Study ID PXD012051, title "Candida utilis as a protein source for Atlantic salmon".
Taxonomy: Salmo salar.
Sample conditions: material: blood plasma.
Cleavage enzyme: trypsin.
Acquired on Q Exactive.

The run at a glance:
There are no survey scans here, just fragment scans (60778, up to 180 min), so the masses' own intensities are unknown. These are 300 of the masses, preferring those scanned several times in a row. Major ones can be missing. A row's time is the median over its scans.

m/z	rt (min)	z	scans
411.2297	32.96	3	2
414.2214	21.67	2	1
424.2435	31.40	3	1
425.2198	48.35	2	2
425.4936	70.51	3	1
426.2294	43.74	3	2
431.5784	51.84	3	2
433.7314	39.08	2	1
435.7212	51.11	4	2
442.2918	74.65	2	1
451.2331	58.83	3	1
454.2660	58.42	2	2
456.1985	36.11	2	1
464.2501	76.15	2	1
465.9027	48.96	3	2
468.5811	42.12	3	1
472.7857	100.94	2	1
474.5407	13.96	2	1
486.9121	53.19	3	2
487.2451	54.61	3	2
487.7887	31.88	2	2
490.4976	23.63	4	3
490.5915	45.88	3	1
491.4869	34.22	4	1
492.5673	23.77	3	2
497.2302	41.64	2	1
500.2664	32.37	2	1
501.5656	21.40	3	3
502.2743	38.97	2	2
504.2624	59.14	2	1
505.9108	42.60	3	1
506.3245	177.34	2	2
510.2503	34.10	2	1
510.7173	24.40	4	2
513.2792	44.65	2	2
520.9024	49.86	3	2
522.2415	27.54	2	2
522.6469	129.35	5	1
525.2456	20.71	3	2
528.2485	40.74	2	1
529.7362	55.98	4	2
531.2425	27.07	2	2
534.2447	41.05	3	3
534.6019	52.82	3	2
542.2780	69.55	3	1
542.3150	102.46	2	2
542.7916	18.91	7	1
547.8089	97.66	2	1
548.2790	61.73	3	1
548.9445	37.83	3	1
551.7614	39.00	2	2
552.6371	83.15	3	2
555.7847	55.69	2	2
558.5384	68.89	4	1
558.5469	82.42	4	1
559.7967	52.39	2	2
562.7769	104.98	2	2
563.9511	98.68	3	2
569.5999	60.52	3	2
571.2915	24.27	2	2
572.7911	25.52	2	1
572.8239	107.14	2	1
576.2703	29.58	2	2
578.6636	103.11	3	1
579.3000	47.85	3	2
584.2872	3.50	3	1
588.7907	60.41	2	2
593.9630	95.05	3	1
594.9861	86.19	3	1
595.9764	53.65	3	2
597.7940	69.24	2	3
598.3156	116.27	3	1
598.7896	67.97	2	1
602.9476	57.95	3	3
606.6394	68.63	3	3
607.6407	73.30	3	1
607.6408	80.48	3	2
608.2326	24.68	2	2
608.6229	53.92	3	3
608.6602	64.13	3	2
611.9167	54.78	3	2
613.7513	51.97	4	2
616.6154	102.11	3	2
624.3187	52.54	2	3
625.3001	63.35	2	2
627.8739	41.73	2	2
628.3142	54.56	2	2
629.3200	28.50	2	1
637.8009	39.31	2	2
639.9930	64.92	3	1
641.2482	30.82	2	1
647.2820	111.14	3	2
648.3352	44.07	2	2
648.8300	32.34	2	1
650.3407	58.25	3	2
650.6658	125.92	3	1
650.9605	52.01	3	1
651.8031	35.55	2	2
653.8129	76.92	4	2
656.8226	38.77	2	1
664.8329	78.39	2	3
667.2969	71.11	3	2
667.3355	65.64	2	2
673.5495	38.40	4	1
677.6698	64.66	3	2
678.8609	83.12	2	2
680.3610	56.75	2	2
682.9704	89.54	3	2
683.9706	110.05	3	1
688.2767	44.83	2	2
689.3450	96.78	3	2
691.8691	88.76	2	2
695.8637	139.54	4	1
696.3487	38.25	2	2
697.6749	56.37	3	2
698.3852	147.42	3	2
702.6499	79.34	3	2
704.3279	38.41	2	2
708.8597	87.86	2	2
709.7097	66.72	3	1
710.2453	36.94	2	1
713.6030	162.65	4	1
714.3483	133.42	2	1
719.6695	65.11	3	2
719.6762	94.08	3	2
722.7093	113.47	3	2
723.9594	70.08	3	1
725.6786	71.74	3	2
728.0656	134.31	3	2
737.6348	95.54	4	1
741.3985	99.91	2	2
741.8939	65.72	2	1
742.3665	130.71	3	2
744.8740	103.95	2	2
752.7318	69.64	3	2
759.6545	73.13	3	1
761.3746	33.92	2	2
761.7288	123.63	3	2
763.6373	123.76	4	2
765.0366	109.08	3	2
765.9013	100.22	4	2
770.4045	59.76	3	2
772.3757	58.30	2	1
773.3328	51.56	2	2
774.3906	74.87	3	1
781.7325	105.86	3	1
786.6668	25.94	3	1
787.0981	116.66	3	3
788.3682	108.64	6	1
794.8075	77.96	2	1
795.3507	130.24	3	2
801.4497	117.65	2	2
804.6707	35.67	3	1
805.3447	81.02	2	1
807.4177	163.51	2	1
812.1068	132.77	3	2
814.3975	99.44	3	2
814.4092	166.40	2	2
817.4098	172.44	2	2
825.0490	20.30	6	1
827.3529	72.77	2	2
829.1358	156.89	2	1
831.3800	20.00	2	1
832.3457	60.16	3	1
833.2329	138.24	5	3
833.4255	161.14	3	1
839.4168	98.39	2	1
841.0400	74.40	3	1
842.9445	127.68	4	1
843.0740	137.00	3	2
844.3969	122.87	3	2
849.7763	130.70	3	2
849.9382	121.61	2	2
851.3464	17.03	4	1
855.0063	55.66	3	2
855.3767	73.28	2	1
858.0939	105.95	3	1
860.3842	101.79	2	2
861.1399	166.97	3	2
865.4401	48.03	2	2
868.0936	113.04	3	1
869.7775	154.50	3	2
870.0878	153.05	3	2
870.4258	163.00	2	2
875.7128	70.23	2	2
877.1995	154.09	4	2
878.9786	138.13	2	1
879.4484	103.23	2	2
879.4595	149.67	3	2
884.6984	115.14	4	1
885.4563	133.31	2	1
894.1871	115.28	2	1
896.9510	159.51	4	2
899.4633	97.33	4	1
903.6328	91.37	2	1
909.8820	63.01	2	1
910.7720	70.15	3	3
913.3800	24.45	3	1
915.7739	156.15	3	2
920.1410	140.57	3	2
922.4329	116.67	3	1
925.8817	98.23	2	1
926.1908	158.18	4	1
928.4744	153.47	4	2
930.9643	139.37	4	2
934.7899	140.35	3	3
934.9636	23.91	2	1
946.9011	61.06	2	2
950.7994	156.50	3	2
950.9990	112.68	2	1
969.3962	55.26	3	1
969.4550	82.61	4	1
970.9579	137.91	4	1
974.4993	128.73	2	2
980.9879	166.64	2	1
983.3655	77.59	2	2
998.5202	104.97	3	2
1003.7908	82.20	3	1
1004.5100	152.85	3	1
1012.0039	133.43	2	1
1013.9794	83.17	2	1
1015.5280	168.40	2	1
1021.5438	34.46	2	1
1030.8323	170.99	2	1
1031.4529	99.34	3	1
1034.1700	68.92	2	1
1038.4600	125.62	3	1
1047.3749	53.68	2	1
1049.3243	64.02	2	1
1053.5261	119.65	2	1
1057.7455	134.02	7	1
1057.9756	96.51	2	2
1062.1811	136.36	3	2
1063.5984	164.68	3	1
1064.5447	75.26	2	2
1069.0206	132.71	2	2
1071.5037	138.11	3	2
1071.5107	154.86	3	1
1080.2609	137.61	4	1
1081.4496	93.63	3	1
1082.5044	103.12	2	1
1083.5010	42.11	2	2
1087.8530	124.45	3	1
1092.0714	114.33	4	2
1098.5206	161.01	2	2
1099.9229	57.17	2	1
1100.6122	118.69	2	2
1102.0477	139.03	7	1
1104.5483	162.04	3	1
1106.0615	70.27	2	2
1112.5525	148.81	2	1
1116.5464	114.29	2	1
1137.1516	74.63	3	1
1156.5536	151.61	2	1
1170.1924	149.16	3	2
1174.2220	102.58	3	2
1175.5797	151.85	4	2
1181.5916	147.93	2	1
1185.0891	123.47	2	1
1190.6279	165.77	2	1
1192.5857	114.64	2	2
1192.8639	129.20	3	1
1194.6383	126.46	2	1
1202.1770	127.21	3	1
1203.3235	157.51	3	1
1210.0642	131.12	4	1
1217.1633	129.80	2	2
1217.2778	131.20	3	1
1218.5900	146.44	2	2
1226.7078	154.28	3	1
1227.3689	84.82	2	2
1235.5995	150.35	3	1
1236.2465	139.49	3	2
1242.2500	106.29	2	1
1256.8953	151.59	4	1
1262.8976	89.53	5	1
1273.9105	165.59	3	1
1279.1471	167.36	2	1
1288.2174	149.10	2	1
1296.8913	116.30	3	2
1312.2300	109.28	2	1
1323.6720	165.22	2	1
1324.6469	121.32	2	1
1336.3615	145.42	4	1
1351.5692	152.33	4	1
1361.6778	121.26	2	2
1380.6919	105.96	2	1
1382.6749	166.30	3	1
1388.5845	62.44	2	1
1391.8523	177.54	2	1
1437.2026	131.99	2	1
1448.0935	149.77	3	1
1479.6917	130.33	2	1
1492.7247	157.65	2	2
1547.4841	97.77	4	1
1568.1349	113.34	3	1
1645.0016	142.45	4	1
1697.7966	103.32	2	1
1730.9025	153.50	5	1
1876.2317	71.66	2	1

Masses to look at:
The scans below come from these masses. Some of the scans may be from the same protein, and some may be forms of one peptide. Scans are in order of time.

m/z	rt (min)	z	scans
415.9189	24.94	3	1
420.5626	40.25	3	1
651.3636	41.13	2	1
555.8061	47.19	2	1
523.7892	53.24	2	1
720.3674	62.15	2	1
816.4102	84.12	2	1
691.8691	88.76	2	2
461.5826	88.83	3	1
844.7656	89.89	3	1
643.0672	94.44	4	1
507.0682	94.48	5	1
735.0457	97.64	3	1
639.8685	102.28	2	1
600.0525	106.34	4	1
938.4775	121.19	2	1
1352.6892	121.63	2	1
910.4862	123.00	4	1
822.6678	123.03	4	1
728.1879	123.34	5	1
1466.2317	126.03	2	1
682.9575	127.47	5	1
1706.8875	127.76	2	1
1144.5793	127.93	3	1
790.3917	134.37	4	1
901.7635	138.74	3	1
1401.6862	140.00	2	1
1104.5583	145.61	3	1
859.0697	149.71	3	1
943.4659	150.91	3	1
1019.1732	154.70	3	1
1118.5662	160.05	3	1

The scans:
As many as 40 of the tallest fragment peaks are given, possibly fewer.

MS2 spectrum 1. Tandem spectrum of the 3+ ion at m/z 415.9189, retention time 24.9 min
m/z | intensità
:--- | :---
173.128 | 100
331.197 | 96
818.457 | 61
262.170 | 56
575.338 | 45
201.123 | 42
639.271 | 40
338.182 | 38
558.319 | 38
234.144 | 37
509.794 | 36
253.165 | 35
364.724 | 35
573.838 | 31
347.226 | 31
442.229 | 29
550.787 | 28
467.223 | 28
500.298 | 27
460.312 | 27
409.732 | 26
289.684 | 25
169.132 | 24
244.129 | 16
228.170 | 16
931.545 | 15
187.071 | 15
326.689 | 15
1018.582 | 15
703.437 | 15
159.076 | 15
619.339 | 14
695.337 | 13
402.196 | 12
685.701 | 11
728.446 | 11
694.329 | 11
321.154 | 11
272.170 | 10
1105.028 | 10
Annotated peaks: 347.226 y3, 460.312 y4, 575.338 y5, 703.437 y6, 818.457 y7, 409.732 y7++, 931.545 y8, 1018.582 y9, 509.794 y9++, 573.838 y10++, 228.170 b2, 558.319 y5-NH3
Match: VKSIDKDLTVK
Assignment confidence: near certain
Other contenders: none in contention
Protein: Complement C3 (LOC106595495, A0A1S3QRL5)

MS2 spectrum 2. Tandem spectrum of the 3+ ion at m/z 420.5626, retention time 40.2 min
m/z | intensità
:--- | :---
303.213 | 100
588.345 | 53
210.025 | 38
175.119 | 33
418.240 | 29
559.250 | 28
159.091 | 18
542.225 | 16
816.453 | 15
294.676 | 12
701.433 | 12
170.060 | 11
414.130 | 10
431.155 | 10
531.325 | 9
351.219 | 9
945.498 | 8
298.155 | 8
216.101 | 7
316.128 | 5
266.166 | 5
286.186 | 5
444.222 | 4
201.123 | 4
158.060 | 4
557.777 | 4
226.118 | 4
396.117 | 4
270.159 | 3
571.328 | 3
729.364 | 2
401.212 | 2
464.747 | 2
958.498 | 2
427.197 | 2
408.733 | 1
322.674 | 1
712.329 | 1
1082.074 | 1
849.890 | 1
Annotated peaks: 175.119 y1, 303.213 y2, 418.240 y3, 531.325 y4, 266.166 y4++, 588.345 y5, 294.676 y5++, 701.433 y6, 351.219 y6++, 816.453 y7, 408.733 y7++, 945.498 y8, 444.222 b3, 559.250 b4, 286.186 y2-NH3, 401.212 y3-NH3, 557.777 y9-NH3++, 298.155 b2-NH3, 427.197 b3-NH3, 542.225 b4-NH3, 712.329 b6-NH3, 316.128 internal WE, 431.155 internal WED, 159.091 imm. W
Match: KWEDIGLDKR
Assignment confidence: near certain
Other contenders: none in contention
Protein: Complement C3 (LOC106595495, A0A1S3QRL5)

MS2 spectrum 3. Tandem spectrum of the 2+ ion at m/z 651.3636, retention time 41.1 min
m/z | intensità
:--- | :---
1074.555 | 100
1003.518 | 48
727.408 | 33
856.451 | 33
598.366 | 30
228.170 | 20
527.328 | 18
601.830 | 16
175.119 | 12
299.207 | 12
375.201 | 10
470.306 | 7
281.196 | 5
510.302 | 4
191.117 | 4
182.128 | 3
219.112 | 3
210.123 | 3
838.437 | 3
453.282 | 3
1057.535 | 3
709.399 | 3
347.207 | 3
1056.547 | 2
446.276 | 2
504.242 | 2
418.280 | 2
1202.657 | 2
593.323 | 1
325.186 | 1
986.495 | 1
Annotated peaks: 175.119 y1, 470.306 y4, 527.328 y5, 598.366 y6, 727.408 y7, 856.451 y8, 1003.518 y9, 1074.555 y10, 1202.657 y11, 601.830 y11++, 228.170 b2, 299.207 b3, 446.276 b4, 453.282 y4-NH3, 510.302 y5-NH3, 709.399 y7-H2O, 838.437 y8-H2O, 986.495 y9-NH3, 1056.547 y10-H2O, 1057.535 y10-NH3, 281.196 b3-H2O, 418.280 a4, 191.117 internal AF-CO, 219.112 internal AF, 325.186 internal AGPV, 347.207 internal KAF
Match: VKAFEEAGPVVR
Assignment confidence: near certain
Other contenders: none in contention
Protein: Complement C3 (LOC106595495, A0A1S3QRL5)

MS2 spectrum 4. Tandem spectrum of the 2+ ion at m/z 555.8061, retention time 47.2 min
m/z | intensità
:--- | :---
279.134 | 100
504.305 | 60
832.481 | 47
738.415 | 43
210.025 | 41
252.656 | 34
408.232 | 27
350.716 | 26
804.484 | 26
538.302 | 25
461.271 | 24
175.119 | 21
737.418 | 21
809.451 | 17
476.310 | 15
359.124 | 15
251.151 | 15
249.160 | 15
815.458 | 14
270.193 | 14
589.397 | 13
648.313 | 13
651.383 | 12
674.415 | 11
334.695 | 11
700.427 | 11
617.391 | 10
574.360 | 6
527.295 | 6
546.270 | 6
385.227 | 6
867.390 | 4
Annotated peaks: 279.134 y2, 270.193 b2, 504.305 b4, 252.656 b4++, 617.391 b5, 832.481 b7, 700.427 b6-H2O, 350.716 b6-H2O++, 815.458 b7-NH3, 408.232 b7-NH3++, 476.310 a4, 589.397 a5, 804.484 a7, 251.151 internal HL
Match: RLPHLTNPY
Assignment confidence: very likely
Other contenders: none in contention
Protein: Complement C3 (LOC106595495, A0A1S3QRL5)

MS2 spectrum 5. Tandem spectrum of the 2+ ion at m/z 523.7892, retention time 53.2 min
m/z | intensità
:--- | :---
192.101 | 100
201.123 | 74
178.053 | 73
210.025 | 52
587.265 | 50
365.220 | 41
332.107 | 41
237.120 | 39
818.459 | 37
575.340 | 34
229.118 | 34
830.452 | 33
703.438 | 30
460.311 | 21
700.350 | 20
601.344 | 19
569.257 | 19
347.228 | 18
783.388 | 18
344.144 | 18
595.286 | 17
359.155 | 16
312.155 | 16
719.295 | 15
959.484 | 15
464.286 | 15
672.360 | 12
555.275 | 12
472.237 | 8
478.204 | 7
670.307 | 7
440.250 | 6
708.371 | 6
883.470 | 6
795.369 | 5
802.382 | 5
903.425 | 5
Compared with scan 1, this peptide measures about 199.17 Da lighter. Shared peaks include scan 1's y3, y4, y5, y6 and y7.
Annotated peaks: 347.228 y3, 460.311 y4, 575.340 y5, 703.438 y6, 818.459 y7, 229.118 b2, 344.144 b3, 472.237 b4, 587.265 b5, 700.350 b6, 569.257 b5-H2O, 783.388 b7-H2O, 201.123 a2, 359.155 internal DKD
Match: (fo)-SIDKDLTVK
Assignment confidence: toss-up
Other contenders: S(fo)IDKDLTVK (long shot)
The fragments leave the site open.
Protein: Complement C3 (LOC106595495, A0A1S3QRL5)

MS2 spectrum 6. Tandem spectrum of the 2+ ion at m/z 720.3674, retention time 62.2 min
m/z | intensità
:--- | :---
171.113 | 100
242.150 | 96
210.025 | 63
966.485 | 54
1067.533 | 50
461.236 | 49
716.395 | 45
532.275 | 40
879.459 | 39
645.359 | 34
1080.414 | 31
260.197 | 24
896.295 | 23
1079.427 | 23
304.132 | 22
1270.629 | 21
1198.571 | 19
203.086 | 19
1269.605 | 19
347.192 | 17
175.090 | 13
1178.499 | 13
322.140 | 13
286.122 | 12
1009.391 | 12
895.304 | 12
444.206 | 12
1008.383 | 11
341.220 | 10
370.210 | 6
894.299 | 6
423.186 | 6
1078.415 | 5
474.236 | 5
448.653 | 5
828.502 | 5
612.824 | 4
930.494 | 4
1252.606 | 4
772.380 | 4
Annotated peaks: 347.192 y3, 461.236 y4, 532.275 y5, 645.359 y6, 716.395 y7, 879.459 y8, 966.485 y9, 1067.533 y10, 1198.571 y11, 1269.605 y12, 171.113 b2, 242.150 b3, 474.236 b5, 444.206 y4-NH3, 1252.606 y12-NH3, 175.090 internal AM-CO, 203.086 internal AM, 286.122 internal AMT-H2O, 304.132 internal AMT, 322.140 internal SYA, 370.210 internal ALAN, 423.186 internal TSYA
Match: AVAMTSYALANAEK
Assignment confidence: near certain
Other contenders: none in contention
Protein: Complement C3 (LOC106595495, A0A1S3QRL5)

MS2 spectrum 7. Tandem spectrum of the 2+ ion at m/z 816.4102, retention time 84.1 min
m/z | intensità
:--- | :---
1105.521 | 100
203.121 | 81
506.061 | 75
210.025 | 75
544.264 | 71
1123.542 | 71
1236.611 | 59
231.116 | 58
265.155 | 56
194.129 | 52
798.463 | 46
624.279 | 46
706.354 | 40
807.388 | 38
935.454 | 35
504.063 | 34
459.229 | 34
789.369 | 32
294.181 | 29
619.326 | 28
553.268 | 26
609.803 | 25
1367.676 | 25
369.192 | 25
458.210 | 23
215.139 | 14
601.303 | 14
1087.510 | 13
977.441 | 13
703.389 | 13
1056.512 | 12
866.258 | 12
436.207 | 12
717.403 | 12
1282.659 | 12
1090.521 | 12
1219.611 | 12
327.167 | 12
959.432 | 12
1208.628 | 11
Annotated peaks: 265.155 y2, 619.326 b7, 706.354 b8, 807.388 b9, 935.454 b10, 1123.542 b12, 1236.611 b13, 1367.676 b14, 601.303 b7-H2O, 459.229 b10-H2O++, 1105.521 b12-H2O, 553.268 b12-H2O++, 1219.611 b13-NH3, 609.803 b13-H2O++, 1208.628 a13, 203.121 internal MV-CO, 215.139 internal TI, 231.116 internal MV
Match: KVGGGYGSTQSTIMVF
Assignment confidence: very likely
Other contenders: none in contention
Protein: Complement C3 (LOC106595495, A0A1S3QRL5)

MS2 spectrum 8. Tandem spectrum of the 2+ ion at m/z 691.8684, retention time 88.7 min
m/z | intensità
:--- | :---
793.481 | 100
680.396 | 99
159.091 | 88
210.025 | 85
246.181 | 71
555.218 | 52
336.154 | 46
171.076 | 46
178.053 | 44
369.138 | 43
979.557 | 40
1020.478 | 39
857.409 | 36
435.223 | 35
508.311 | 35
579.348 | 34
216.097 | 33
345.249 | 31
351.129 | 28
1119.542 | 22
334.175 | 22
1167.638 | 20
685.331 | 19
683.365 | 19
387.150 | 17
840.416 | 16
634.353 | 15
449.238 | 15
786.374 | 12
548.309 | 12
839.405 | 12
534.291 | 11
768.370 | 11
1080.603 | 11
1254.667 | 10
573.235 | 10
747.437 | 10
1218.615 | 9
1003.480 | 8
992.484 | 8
Annotated peaks: 246.181 y2, 345.249 y3, 508.311 y4, 579.348 y5, 680.396 y6, 793.481 y7, 979.557 y8, 1080.603 y9, 1167.638 y10, 1254.667 y11, 216.097 b2, 387.150 b4-NH3, 685.331 b6-H2O, 786.374 b7-H2O, 857.409 b8-H2O, 1020.478 b9-H2O, 1119.542 b10-H2O, 1218.615 b11-H2O, 334.175 internal AYV, 336.154 internal TAY, 435.223 internal TAYV, 449.238 internal LTAY, 159.091 imm. W
Match: QSSTWLTAYVVK
Assignment confidence: near certain
Other contenders: none in contention
Protein: Complement C3 (LOC106595495, A0A1S3QRL5)

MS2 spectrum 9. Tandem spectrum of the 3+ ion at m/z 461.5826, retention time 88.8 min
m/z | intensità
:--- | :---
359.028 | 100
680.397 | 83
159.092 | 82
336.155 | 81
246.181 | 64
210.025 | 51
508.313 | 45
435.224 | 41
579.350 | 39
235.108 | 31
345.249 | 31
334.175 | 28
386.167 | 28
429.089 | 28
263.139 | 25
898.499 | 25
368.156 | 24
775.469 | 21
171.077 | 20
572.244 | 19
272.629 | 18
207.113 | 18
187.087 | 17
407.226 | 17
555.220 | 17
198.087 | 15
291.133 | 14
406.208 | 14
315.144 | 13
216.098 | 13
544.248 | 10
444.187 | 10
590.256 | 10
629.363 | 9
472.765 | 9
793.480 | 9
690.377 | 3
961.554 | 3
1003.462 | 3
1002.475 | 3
The same neutral mass as scan 8, at another charge and at about the same time. The peaks in common include scan 8's b2, y2, y3, y4, y5, y6 and y7.
Annotated peaks: 246.181 y2, 345.249 y3, 508.313 y4, 579.350 y5, 680.397 y6, 793.480 y7, 216.098 b2, 590.256 b5, 775.469 y7-H2O, 961.554 y8-H2O, 198.087 b2-H2O, 386.167 b4-H2O, 572.244 b5-H2O, 207.113 internal AY-CO, 235.108 internal AY, 263.139 internal YV, 334.175 internal AYV, 336.155 internal TAY, 435.224 internal TAYV, 159.092 imm. W
Match: QSSTWLTAYVVK
Assignment confidence: near certain
Other contenders: none in contention
Protein: Complement C3 (LOC106595495, A0A1S3QRL5)

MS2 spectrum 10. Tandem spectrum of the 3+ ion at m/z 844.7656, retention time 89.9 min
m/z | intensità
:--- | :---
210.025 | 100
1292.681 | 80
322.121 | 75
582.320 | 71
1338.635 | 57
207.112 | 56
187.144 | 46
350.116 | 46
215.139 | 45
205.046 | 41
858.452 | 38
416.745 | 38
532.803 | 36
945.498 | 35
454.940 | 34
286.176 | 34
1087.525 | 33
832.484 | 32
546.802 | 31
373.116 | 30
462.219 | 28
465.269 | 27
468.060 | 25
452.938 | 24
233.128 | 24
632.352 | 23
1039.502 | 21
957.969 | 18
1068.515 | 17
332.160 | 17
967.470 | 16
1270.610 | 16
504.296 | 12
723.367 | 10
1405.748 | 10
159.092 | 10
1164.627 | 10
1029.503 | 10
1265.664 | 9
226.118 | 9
Annotated peaks: 462.219 y4, 967.470 y9, 1068.515 y10, 1270.610 y12, 504.296 b4, 832.484 b7, 416.745 b7++, 465.269 b8++, 546.802 b9++, 582.320 b10++, 332.160 internal PYA
Match: RLPHLTNPYAVAMTSYALAN(deam)AEK
Assignment confidence: likely
Other contenders: none in contention
Protein: Complement C3 (LOC106595495, A0A1S3QRL5), if the peptide is right

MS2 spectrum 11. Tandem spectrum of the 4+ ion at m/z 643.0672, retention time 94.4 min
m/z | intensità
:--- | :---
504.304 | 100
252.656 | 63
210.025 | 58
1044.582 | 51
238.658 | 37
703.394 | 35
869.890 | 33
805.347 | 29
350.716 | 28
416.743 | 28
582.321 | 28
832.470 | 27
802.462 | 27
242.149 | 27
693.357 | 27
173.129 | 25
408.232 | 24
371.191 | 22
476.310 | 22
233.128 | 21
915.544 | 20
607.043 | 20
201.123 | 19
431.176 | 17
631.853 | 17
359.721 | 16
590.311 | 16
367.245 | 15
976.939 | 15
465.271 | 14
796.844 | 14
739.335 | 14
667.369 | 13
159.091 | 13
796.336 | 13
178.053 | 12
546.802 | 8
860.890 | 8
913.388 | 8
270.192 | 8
Compared with scan 4, this peptide measures about 1458.64 Da heavier. Shared peaks include that scan's b2, b4, b4++ and b7.
Annotated peaks: 739.335 y14++, 976.939 y18++, 270.192 b2, 367.245 b3, 504.304 b4, 252.656 b4++, 359.721 b6++, 832.470 b7, 416.743 b7++, 465.271 b8++, 546.802 b9++, 582.321 b10++, 631.853 b11++, 667.369 b12++, 860.890 y16-NH3++, 350.716 b6-H2O++, 408.232 b7-NH3++, 476.310 a4, 242.149 internal AVA
Match: RLPHLTNPYAVAMTSYALANAEK + a calcium ion in place of two protons (+37.947 Da) (site open)
Assignment confidence: very likely
Other contenders: none in contention
Protein: Complement C3 (LOC106595495, A0A1S3QRL5)

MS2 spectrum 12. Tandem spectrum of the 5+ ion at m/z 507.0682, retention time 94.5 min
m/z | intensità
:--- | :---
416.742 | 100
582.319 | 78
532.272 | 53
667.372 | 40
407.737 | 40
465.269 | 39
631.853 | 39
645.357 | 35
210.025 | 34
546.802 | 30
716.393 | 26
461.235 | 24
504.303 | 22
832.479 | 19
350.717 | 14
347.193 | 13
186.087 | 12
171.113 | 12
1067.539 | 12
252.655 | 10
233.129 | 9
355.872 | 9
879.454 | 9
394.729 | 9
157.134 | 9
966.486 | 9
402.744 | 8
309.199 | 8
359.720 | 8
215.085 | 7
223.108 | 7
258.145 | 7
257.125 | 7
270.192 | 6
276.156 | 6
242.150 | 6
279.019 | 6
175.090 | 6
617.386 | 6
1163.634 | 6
Compared with scan 11, the neutral mass is about 37.94 Da lighter. Shared peaks include scan 11's b6++, b7, b7++, b8++, b9++, b10++, b11++ and b12++.
Annotated peaks: 276.156 y2, 347.193 y3, 461.235 y4, 532.272 y5, 645.357 y6, 716.393 y7, 879.454 y8, 966.486 y9, 1067.539 y10, 270.192 b2, 504.303 b4, 252.655 b4++, 617.386 b5, 309.199 b5++, 359.720 b6++, 832.479 b7, 416.742 b7++, 465.269 b8++, 546.802 b9++, 1163.634 b10, 582.319 b10++, 631.853 b11++, 667.372 b12++, 258.145 y2-H2O, 350.717 b6-H2O++, 407.737 b7-H2O++, 171.113 internal AV, 186.087 internal AN, 242.150 internal AVA, 257.125 internal ANA
Match: RLPHLTNPYAVAMTSYALANAEK
Assignment confidence: near certain
Other contenders: none in contention
Protein: Complement C3 (LOC106595495, A0A1S3QRL5)

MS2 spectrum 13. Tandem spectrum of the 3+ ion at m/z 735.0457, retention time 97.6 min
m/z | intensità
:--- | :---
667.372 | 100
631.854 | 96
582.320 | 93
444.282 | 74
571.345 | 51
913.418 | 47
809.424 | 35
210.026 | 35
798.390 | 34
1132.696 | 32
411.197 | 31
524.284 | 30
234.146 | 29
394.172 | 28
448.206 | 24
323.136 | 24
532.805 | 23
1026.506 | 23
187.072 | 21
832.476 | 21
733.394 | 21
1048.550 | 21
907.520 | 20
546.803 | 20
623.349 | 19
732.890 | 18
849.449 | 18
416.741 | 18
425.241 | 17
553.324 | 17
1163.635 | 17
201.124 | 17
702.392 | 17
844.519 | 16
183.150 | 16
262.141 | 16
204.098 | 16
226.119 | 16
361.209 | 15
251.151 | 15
Against scan 12, the neutral mass is about 328.19 Da lighter. Recurring here: that scan's b7, b7++, b9++, b10, b10++, b11++ and b12++.
Annotated peaks: 204.098 y2, 832.476 b7, 416.741 b7++, 546.803 b9++, 1163.635 b10, 582.320 b10++, 631.854 b11++, 667.372 b12++, 732.890 b13++, 187.072 y2-NH3, 623.349 b11-NH3++, 733.394 b13++ M+1
Match: RLPHLTNPYAVAMTSYALAN
Assignment confidence: very likely
Other contenders: none in contention
Protein: Complement C3 (LOC106595495, A0A1S3QRL5)

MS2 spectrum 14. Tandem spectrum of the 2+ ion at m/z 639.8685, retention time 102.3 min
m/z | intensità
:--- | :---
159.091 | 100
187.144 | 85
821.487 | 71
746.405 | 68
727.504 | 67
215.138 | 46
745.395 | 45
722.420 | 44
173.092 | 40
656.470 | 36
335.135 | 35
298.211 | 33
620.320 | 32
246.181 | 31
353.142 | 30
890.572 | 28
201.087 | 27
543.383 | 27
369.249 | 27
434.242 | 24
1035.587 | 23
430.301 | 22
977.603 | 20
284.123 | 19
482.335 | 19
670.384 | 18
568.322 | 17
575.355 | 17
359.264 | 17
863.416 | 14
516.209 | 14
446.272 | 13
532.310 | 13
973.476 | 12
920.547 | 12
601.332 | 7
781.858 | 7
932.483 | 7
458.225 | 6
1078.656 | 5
Annotated peaks: 246.181 y2, 359.264 y3, 430.301 y4, 543.383 y5, 656.470 y6, 727.504 y7, 890.572 y8, 977.603 y9, 1078.656 y10, 575.355 y11++, 201.087 b2, 284.123 b3-H2O, 173.092 a2, 298.211 internal ALL, 369.249 internal ALLA
Match: EATSYALLALVK
Assignment confidence: near certain
Other contenders: none in contention
Protein: Complement C3 (LOC106595495, A0A1S3QRL5)

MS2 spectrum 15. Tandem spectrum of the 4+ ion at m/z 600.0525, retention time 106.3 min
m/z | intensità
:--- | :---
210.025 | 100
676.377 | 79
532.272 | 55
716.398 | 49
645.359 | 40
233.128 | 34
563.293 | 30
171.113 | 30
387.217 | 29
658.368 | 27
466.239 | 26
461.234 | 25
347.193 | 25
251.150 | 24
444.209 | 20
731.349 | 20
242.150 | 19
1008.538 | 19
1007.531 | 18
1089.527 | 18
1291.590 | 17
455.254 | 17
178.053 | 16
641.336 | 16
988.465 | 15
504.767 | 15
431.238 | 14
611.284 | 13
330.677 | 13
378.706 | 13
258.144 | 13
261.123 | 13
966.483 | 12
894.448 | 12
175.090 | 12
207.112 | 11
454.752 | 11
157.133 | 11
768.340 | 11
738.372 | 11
Annotated peaks: nothing assigned
Match: no confident match

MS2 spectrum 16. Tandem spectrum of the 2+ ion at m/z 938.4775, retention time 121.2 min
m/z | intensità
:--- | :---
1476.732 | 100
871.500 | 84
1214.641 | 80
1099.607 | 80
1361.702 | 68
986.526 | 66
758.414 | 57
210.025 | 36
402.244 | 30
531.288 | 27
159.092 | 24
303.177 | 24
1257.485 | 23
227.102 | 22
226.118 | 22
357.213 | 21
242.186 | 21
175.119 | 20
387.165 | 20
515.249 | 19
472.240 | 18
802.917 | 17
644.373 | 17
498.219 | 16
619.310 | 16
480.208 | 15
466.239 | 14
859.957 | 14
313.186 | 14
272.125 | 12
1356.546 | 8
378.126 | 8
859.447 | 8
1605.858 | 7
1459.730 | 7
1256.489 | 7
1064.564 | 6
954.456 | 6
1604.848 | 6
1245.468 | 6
Annotated peaks: 175.119 y1, 303.177 y3, 402.244 y4, 531.288 y5, 644.373 y6, 758.414 y7, 871.500 y8, 986.526 y9, 1099.607 y10, 1214.641 y11, 1361.702 y12, 1476.732 y13, 802.917 y14++, 272.125 b2, 515.249 b4, 498.219 b4-NH3, 242.186 internal LK, 357.213 internal LKD
Match: (carb)-DLKDFDLDINLEVAGR
Assignment confidence: very likely
Other contenders: none in contention
Protein: Complement C3 (LOC106595495, A0A1S3QRL5)

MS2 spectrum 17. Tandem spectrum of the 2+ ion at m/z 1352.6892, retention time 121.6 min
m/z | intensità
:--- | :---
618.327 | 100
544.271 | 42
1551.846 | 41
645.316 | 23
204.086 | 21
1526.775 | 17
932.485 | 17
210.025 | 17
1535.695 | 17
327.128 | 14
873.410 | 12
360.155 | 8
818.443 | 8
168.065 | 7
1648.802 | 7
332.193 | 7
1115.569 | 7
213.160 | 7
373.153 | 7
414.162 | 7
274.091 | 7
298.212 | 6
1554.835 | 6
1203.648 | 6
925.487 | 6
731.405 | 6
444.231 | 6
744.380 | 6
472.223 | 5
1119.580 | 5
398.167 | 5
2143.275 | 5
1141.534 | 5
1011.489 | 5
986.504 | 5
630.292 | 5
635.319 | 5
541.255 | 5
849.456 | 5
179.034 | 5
Annotated peaks: 618.327 y6, 731.405 y7, 818.443 y8, 932.485 y9, 1648.802 y15, 213.160 b2, 925.487 b9-H2O, 298.212 internal LIA, 373.153 internal PGSM, 472.223 internal PGSMV
Match: VLIAMQEASLLC(cam)EQSVNSLPGSMVK
Assignment confidence: very likely
Other contenders: none in contention
Protein: Complement C3 (LOC106595495, A0A1S3QRL5)

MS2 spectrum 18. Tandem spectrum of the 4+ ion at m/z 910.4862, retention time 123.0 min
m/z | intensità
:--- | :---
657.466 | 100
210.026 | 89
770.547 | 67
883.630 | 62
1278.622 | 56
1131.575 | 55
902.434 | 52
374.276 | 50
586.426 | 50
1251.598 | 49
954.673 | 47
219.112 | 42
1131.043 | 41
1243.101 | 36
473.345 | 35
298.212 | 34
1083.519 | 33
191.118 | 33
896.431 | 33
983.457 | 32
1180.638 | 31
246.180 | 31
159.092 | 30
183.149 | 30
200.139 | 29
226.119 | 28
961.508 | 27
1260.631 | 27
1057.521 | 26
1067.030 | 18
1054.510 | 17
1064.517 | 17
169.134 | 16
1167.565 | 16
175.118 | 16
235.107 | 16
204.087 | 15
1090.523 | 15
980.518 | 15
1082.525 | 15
Annotated peaks: 246.180 y2, 374.276 y3, 473.345 y4, 586.426 y5, 657.466 y6, 770.547 y7, 883.630 y8, 954.673 y9, 219.112 b2, 896.431 b8, 1278.622 b11, 1131.043 b20++, 1260.631 b11-H2O, 1057.521 b19-H2O++, 1251.598 b23-H2O++, 191.118 a2, 226.119 internal PQ, 235.107 internal YA, 298.212 internal ALL, 159.092 imm. W
Match: FASPQLDHWPVPGGHQYTLEATSYALLALVKVK via the M+2 peak
Assignment confidence: very likely
Other contenders: none in contention
Protein: Complement C3 (LOC106595495, A0A1S3QRL5)

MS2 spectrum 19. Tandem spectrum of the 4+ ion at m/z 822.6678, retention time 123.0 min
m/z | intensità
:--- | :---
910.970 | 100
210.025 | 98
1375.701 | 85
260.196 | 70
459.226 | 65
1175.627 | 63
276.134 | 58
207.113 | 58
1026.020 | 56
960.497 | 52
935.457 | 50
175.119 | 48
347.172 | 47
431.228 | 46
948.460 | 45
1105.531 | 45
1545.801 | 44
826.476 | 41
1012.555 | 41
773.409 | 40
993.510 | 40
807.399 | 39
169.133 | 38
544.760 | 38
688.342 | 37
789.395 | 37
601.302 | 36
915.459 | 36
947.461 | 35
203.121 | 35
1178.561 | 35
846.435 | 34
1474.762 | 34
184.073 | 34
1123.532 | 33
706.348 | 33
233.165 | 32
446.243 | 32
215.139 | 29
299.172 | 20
Annotated peaks: 260.196 y2, 826.476 y7, 1012.555 y8, 1175.627 y9, 1375.701 y11, 688.342 y11++, 1474.762 y12, 1545.801 y13, 773.409 y13++, 910.970 y15++, 960.497 y16++, 1026.020 y17++, 706.348 b8, 807.399 b9, 935.457 b10, 1123.532 b12, 601.302 b7-H2O, 789.395 b9-H2O, 459.226 b10-H2O++, 1105.531 b12-H2O, 215.139 internal TI, 276.134 internal FQ, 299.172 internal QAV, 347.172 internal FQA
Match: KVGGGYGSTQSTIMVFQAVAEYWSHVKDLK via the M+1 peak
Assignment confidence: very likely
Other contenders: none in contention
Protein: Complement C3 (LOC106595495, A0A1S3QRL5)

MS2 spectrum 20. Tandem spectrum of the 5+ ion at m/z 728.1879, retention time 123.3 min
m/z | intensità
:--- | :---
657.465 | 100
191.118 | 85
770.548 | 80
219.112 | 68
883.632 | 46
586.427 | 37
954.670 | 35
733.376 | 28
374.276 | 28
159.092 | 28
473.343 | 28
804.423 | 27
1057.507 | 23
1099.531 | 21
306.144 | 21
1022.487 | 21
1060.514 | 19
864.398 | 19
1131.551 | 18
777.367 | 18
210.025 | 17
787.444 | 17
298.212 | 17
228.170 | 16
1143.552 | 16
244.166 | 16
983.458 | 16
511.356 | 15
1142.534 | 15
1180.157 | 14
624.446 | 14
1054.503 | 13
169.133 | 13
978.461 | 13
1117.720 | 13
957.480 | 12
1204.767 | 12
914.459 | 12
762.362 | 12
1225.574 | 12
Annotated peaks: 374.276 y3, 473.343 y4, 586.427 y5, 657.465 y6, 770.548 y7, 883.632 y8, 954.670 y9, 1204.767 y11, 1180.157 y22++, 219.112 b2, 306.144 b3, 228.170 y2-H2O, 1057.507 b19-H2O++, 191.118 a2, 298.212 internal ALL, 777.367 internal PQLDHW, 159.092 imm. W
Match: FASPQLDHWPVPGGHQYTLEATSYALLALVKVK
Assignment confidence: very likely
Other contenders: none in contention
Protein: Complement C3 (LOC106595495, A0A1S3QRL5)

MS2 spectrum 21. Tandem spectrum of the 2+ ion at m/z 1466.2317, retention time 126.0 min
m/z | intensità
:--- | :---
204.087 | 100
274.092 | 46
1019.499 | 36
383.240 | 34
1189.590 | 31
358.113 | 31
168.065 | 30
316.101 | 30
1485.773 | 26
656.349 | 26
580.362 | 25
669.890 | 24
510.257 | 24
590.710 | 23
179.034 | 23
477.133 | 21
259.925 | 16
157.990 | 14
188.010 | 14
Annotated peaks: 383.240 y3, 656.349 y5, 1019.499 y8, 1189.590 y10
Match: KVGGGYGSTQSTIMVFQAVAEYWSHVK via the M+1 peak
Assignment confidence: toss-up
Other contenders: none in contention
Protein: Complement C3 (LOC106595495, A0A1S3QRL5), if the peptide is right

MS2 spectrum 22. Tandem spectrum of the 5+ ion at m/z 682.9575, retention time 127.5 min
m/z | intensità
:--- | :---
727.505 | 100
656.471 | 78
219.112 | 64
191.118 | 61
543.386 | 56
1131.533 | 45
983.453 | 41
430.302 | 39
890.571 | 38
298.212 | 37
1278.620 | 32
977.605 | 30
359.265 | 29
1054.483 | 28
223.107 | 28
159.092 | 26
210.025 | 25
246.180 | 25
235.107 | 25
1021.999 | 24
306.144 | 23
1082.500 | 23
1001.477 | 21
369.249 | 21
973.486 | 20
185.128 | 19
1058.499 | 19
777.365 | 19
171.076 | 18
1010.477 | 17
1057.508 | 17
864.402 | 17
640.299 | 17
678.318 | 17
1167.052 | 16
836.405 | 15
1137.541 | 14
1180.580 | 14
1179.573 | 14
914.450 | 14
Against scan 14, the neutral mass is about 2132.03 Da heavier. Shared peaks include that scan's y2, y3, y4, y5, y6, y7, y8 and y9.
Annotated peaks: 246.180 y2, 359.265 y3, 430.302 y4, 543.386 y5, 656.471 y6, 727.505 y7, 890.571 y8, 977.605 y9, 219.112 b2, 306.144 b3, 1082.500 b9, 1278.620 b11, 640.299 b17+++, 1010.477 b18++, 1131.533 b20++, 1167.052 b21++, 1001.477 b18-H2O++, 1058.499 b19-NH3++, 191.118 a2, 185.128 internal AL, 235.107 internal YA, 298.212 internal ALL, 369.249 internal ALLA, 777.365 internal PQLDHW, 159.092 imm. W
Match: FASPQLDHWPVPGGHQ(deam)YTLEATSYALLALVK
Assignment confidence: likely
Other contenders: FASPQLDHWPVPGGHQYTLEATSYALLALVK via the M+1 peak (long shot)
A deamidated peptide is hard to tell from a heavier isotope of the unmodified one.
Protein: Complement C3 (LOC106595495, A0A1S3QRL5)

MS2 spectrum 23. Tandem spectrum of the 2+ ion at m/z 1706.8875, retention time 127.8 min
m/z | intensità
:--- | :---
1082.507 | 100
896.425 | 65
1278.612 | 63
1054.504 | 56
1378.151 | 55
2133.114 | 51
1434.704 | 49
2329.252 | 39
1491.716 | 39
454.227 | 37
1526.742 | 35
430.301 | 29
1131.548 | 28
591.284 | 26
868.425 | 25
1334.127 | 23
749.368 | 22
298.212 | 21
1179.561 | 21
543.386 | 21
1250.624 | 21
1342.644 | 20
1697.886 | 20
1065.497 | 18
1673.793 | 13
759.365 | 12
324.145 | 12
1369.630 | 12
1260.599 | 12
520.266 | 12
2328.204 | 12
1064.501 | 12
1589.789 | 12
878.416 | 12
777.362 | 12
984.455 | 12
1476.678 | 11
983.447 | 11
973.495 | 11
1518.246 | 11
Annotated peaks: 430.301 y4, 543.386 y5, 2133.114 y20, 2329.252 y22, 759.365 b7, 896.425 b8, 1082.507 b9, 1179.561 b10, 1278.612 b11, 878.416 b16++, 1131.548 b20++, 1342.644 b24++, 1378.151 b25++, 1434.704 b26++, 1526.742 b28++, 1064.501 b9-H2O, 1065.497 b9-NH3, 1260.599 b11-H2O, 1334.127 b24-NH3++, 1369.630 b25-NH3++, 1518.246 b28-NH3++, 1054.504 a9, 298.212 internal ALL, 324.145 internal HW, 454.227 internal PQLD, 520.266 internal HWPV
Match: FASPQLDHWPVPGGHQ(deam)YTLEATSYALLALVK via the M+2 peak
Assignment confidence: very likely
Other contenders: none in contention
Protein: Complement C3 (LOC106595495, A0A1S3QRL5)

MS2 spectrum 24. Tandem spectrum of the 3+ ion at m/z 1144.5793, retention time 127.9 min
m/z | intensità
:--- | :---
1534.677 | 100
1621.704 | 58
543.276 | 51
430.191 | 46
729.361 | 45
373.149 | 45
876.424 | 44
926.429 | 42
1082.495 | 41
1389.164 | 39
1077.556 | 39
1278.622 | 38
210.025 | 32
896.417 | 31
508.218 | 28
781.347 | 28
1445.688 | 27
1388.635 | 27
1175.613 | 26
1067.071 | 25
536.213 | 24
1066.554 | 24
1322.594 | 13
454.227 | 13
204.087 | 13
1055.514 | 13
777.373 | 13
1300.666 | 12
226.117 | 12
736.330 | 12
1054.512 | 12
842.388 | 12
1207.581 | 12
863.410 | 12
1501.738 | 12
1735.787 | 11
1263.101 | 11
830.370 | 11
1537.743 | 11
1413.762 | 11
Annotated peaks: 1413.762 y13, 1077.556 y20++, 1175.613 y22++, 896.417 b8, 1082.495 b9, 1278.622 b11, 1388.635 b25++, 1501.738 b27++, 454.227 internal PQLD
Match: FASPQLDHWPVPGGHQYTLEATSYALLALVK and a sodium ion in place of a proton (+21.982 Da), position not fixed by the fragments
Assignment confidence: toss-up
Other contenders: none in contention
Protein: Complement C3 (LOC106595495, A0A1S3QRL5), if the peptide is right

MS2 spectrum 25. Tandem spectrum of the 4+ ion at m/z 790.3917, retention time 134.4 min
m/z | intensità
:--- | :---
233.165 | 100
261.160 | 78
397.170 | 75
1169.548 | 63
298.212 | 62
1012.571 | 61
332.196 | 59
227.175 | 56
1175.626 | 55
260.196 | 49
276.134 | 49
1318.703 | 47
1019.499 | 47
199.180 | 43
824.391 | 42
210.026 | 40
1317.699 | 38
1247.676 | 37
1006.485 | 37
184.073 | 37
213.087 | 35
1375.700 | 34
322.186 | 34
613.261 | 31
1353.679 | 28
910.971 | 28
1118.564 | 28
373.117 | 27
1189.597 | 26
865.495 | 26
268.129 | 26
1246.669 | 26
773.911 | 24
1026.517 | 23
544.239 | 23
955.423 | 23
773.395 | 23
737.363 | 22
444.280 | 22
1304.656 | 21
Annotated peaks: 260.196 y2, 1012.571 y8, 1175.626 y9, 1304.656 y10, 1375.700 y11, 773.395 y13++, 910.971 y15++
Match: VGGGYGSTQSTIMVFQAVAEYWSHVKDLK
Assignment confidence: very likely
Other contenders: none in contention
Protein: Complement C3 (LOC106595495, A0A1S3QRL5)

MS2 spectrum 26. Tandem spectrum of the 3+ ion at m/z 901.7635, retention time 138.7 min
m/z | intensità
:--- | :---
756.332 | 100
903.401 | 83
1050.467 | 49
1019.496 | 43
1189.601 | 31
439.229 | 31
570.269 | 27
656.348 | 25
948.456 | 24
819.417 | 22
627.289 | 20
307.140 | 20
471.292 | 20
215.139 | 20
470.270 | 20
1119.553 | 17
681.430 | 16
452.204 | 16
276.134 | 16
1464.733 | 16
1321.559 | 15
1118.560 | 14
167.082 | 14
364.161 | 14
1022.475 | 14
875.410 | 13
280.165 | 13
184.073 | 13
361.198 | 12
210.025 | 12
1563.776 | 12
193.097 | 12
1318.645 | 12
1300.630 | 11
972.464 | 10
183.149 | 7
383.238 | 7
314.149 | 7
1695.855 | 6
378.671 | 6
Annotated peaks: 383.238 y3, 470.270 y4, 656.348 y5, 819.417 y6, 948.456 y7, 1019.496 y8, 1118.560 y9, 1189.601 y10, 1464.733 y12, 1563.776 y13, 1300.630 y11-NH3
Match: GGGYGSTQSTIMVFQAVAEYWSHVK
Assignment confidence: very likely
Other contenders: none in contention
Protein: Complement C3 (LOC106595495, A0A1S3QRL5)

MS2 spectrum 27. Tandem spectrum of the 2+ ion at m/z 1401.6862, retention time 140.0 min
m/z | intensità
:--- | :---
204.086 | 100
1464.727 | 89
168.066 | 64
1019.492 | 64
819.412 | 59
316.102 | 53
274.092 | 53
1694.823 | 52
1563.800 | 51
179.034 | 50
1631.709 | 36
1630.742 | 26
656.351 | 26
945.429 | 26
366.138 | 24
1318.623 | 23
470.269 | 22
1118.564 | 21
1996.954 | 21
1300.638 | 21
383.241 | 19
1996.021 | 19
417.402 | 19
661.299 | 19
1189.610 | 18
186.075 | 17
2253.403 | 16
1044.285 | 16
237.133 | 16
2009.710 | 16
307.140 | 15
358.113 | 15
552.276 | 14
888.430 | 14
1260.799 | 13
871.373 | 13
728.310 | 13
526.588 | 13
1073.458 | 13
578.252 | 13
Against scan 26, the neutral mass is about 99.09 Da heavier. Shared peaks include that scan's y4, y5, y6, y8, y9, y10, y12 and y13.
Annotated peaks: 383.241 y3, 470.269 y4, 656.351 y5, 819.412 y6, 1019.492 y8, 1118.564 y9, 1189.610 y10, 1464.727 y12, 1563.800 y13, 1694.823 y14, 1996.021 y17, 578.252 b7, 1300.638 y11-NH3, 661.299 b8-H2O, 237.133 internal HV
Match: VGGGYGSTQSTIMVFQAVAEYWSHVK
Assignment confidence: very likely
Other contenders: none in contention
Protein: Complement C3 (LOC106595495, A0A1S3QRL5)

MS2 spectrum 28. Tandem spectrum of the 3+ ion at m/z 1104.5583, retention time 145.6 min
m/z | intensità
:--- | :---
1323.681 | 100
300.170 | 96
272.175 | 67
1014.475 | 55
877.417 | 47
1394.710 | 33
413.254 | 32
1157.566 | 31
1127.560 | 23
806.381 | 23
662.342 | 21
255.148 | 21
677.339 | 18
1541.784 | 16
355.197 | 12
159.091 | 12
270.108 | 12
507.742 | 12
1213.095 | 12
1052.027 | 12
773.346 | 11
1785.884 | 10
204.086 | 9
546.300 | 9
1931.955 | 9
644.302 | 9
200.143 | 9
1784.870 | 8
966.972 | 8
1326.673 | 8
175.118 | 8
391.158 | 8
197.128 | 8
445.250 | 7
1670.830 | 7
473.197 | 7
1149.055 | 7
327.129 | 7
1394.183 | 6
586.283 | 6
Annotated peaks: 175.118 y1, 445.250 y4, 546.300 y5, 677.339 y6, 806.381 y7, 877.417 y8, 1014.475 y9, 507.742 y9++, 1127.560 y10, 1323.681 y12, 662.342 y12++, 1394.710 y13, 1541.784 y14, 1670.830 y15, 1784.870 y16, 1931.955 y17, 1157.566 y21++, 300.170 b2, 413.254 b3, 1149.055 y21-NH3++, 272.175 a2, 197.128 internal PV, 270.108 internal PDG, 391.158 internal FNE, 644.302 internal PDGIFN, 159.091 imm. W, 1785.884 y16 M+1
Match: WLILNTQQPDGIFNEFAPVIHAEMTGNVR via the M+1 peak
Assignment confidence: toss-up
Other contenders: WLILN(deam)TQQPDGIFNEFAPVIHAEMTGNVR (long shot); WLILNTQ(deam)QPDGIFNEFAPVIHAEMTGNVR (long shot); WLILNTQQ(deam)PDGIFNEFAPVIHAEMTGNVR (long shot)
Protein: Complement C3 (LOC106595495, A0A1S3QRL5)

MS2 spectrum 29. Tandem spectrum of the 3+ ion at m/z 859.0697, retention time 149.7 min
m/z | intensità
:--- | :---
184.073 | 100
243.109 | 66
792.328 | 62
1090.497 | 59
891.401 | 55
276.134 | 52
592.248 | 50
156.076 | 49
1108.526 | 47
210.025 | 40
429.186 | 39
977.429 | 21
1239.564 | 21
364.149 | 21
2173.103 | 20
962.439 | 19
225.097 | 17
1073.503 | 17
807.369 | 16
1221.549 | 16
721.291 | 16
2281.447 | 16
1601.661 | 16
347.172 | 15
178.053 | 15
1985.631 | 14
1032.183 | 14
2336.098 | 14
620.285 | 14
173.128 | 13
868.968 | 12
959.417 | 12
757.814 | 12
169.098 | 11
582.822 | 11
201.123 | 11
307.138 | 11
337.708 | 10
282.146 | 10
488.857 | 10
Against scan 27, the neutral mass is about 227.17 Da lighter. Moved by the same mass: that scan's y3 to 156.076 (y1 here), y5 to 429.186 (y3 here), y6 to 592.248 (y4 here), y8 to 792.328 (y6 here), y9 to 891.401 (y7 here).
Annotated peaks: 156.076 y1, 243.109 y2, 429.186 y3, 592.248 y4, 721.291 y5, 792.328 y6, 891.401 y7, 962.439 y8, 1090.497 y9, 807.369 b9, 1108.526 b12, 1239.564 b13, 225.097 y2-H2O, 977.429 b11-H2O, 1221.549 b13-H2O, 276.134 internal FQ, 347.172 internal FQA, 364.149 internal AEY
Match: VGGGYGSTQSTIMVFQAVAEYWSH
Assignment confidence: near certain
Other contenders: none in contention
Protein: Complement C3 (LOC106595495, A0A1S3QRL5)

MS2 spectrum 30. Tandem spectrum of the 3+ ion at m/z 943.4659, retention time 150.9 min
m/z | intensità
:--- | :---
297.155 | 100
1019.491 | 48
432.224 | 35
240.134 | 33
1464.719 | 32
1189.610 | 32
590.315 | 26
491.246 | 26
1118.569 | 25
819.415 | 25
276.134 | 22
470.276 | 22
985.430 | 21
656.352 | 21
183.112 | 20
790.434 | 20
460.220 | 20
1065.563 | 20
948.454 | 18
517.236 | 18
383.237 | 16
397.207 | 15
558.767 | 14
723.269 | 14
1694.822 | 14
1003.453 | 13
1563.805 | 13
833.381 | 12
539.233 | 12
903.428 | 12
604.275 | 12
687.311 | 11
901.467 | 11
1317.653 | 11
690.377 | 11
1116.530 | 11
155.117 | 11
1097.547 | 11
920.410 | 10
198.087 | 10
Compared with scan 27, the neutral mass is about 26.02 Da heavier. Shared peaks include scan 27's y5, y6, y8, y9, y10, y12, y13 and y14. Moved by the same mass: that scan's b7 to 604.275.
Annotated peaks: 383.237 y3, 470.276 y4, 656.352 y5, 819.415 y6, 948.454 y7, 1019.491 y8, 1118.569 y9, 1189.610 y10, 1317.653 y11, 1464.719 y12, 1563.805 y13, 1694.822 y14, 183.112 b2, 240.134 b3, 297.155 b4, 460.220 b5, 517.236 b6, 604.275 b7, 833.381 b9, 920.410 b10, 687.311 b8-H2O, 1003.453 b11-H2O, 1116.530 b12-H2O, 155.117 a2, 432.224 a5, 276.134 internal FQ
Match: (+26)-VGGGYGSTQSTIMVFQAVAEYWSHVK
Assignment confidence: very likely
Other contenders: none in contention
Protein: Complement C3 (LOC106595495, A0A1S3QRL5)

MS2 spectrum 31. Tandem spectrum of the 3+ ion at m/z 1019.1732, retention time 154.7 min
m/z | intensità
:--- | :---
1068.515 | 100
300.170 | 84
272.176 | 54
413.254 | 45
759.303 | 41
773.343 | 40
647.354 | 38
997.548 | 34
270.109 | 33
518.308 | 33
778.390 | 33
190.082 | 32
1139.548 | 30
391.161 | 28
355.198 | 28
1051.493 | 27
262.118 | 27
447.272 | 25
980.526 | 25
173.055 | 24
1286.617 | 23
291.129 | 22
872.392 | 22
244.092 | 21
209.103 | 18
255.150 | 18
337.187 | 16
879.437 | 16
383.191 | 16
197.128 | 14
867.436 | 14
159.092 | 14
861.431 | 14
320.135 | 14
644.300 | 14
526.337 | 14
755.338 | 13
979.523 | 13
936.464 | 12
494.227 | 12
Annotated peaks: 190.082 y2, 291.129 y3, 759.303 y7, 872.392 y8, 1068.515 y10, 1139.548 y11, 1286.617 y12, 300.170 b2, 413.254 b3, 526.337 b4, 997.548 b8, 173.055 y2-NH3, 1051.493 y10-NH3, 980.526 b8-NH3, 272.176 a2, 197.128 internal PV, 209.103 internal HA, 244.092 internal NE, 262.118 internal FN, 270.109 internal PDG, 383.191 internal PDGI, 391.161 internal FNE, 447.272 internal PVIH, 518.308 internal PVIHA, 644.300 internal PDGIFN, 647.354 internal PVIHAE, 159.092 imm. W
Match: WLILNTQQPDGIFNEFAPVIHAEMTGN
Assignment confidence: very likely
Other contenders: none in contention
Protein: Complement C3 (LOC106595495, A0A1S3QRL5)

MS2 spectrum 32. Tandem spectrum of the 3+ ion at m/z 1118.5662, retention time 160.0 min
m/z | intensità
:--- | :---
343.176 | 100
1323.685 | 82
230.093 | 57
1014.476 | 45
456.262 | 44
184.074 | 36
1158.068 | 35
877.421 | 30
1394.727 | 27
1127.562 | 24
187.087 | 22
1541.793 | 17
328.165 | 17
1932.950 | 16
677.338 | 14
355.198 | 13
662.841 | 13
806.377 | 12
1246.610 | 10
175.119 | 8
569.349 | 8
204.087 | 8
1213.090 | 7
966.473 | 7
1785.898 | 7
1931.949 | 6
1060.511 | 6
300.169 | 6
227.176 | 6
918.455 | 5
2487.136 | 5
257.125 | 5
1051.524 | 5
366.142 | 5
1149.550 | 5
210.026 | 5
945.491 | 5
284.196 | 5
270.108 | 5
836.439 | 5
Annotated peaks: 175.119 y1, 677.338 y6, 806.377 y7, 877.421 y8, 1014.476 y9, 1127.562 y10, 1323.685 y12, 1394.727 y13, 1541.793 y14, 1931.949 y17, 966.473 y17++, 1051.524 y19++, 230.093 b1, 343.176 b2, 456.262 b3, 569.349 b4, 1213.090 y22-NH3++, 227.176 internal LI, 257.125 internal QQ, 270.108 internal PDG
Match: (carb)-WLILNTQQPDGIFNEFAPVIHAEMTGNVR
Assignment confidence: very likely
Other contenders: none in contention
Protein: Complement C3 (LOC106595495, A0A1S3QRL5)

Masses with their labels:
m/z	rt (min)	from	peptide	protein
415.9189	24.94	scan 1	VKSIDKDLTVK	Complement C3 (A0A1S3QRL5)
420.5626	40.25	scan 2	KWEDIGLDKR	Complement C3 (A0A1S3QRL5)
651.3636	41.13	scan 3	VKAFEEAGPVVR	Complement C3 (A0A1S3QRL5)
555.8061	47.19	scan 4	RLPHLTNPY	Complement C3 (A0A1S3QRL5)
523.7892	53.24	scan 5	(fo)-SIDKDLTVK (site uncertain)	Complement C3 (A0A1S3QRL5)
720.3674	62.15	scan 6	AVAMTSYALANAEK	Complement C3 (A0A1S3QRL5)
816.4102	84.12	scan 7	KVGGGYGSTQSTIMVF	Complement C3 (A0A1S3QRL5)
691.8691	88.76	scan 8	QSSTWLTAYVVK	Complement C3 (A0A1S3QRL5)
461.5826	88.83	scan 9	QSSTWLTAYVVK	Complement C3 (A0A1S3QRL5)
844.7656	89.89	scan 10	RLPHLTNPYAVAMTSYALAN(deam)AEK (uncertain)	Complement C3 (A0A1S3QRL5), if the peptide is right
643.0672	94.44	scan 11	RLPHLTNPYAVAMTSYALANAEK, carrying a calcium ion in place of two protons (+37.947 Da) at an undetermined site	Complement C3 (A0A1S3QRL5)
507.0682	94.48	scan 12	RLPHLTNPYAVAMTSYALANAEK	Complement C3 (A0A1S3QRL5)
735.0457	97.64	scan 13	RLPHLTNPYAVAMTSYALAN	Complement C3 (A0A1S3QRL5)
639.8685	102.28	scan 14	EATSYALLALVK	Complement C3 (A0A1S3QRL5)
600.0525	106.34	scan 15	no label	-
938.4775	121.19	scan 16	(carb)-DLKDFDLDINLEVAGR	Complement C3 (A0A1S3QRL5)
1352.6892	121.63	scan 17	VLIAMQEASLLC(cam)EQSVNSLPGSMVK	Complement C3 (A0A1S3QRL5)
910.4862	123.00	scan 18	FASPQLDHWPVPGGHQYTLEATSYALLALVKVK via the M+2 peak	Complement C3 (A0A1S3QRL5)
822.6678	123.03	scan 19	KVGGGYGSTQSTIMVFQAVAEYWSHVKDLK via the M+1 peak	Complement C3 (A0A1S3QRL5)
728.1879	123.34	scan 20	FASPQLDHWPVPGGHQYTLEATSYALLALVKVK	Complement C3 (A0A1S3QRL5)
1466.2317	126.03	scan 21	KVGGGYGSTQSTIMVFQAVAEYWSHVK via the M+1 peak (uncertain)	Complement C3 (A0A1S3QRL5), if the peptide is right
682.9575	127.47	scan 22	FASPQLDHWPVPGGHQ(deam)YTLEATSYALLALVK (uncertain)	Complement C3 (A0A1S3QRL5)
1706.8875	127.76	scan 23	FASPQLDHWPVPGGHQ(deam)YTLEATSYALLALVK via the M+2 peak	Complement C3 (A0A1S3QRL5)
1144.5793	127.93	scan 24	FASPQLDHWPVPGGHQYTLEATSYALLALVK with a sodium ion in place of a proton (+21.982 Da); the site is not settled (only a guess)	Complement C3 (A0A1S3QRL5), if the peptide is right
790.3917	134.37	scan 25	VGGGYGSTQSTIMVFQAVAEYWSHVKDLK	Complement C3 (A0A1S3QRL5)
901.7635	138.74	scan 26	GGGYGSTQSTIMVFQAVAEYWSHVK	Complement C3 (A0A1S3QRL5)
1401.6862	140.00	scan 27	VGGGYGSTQSTIMVFQAVAEYWSHVK	Complement C3 (A0A1S3QRL5)
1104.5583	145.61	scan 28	WLILNTQQPDGIFNEFAPVIHAEMTGNVR via the M+1 peak (modification uncertain)	Complement C3 (A0A1S3QRL5)
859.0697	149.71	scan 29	VGGGYGSTQSTIMVFQAVAEYWSH	Complement C3 (A0A1S3QRL5)
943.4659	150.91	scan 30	(+26)-VGGGYGSTQSTIMVFQAVAEYWSHVK	Complement C3 (A0A1S3QRL5)
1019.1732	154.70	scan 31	WLILNTQQPDGIFNEFAPVIHAEMTGN	Complement C3 (A0A1S3QRL5)
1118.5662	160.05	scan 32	(carb)-WLILNTQQPDGIFNEFAPVIHAEMTGNVR	Complement C3 (A0A1S3QRL5)

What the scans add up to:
- Scans 1, 2, 3, 4, 5, 6, 7, 8, 9, 11, 12, 13, 14, 16, 17, 18, 19, 20, 22, 23, 25, 26, 27, 28, 29, 30, 31 and 32: 22 peptides of Complement C3 (LOC106595495, A0A1S3QRL5). These scans cover residues 1035-1044, 1075-1086, 1108-1136, 1148-1172, 1180-1202, 1211-1253, 1260-1302 and 1323-1333 of its 1664 residues. Scans 10, 21 and 24 may belong here too.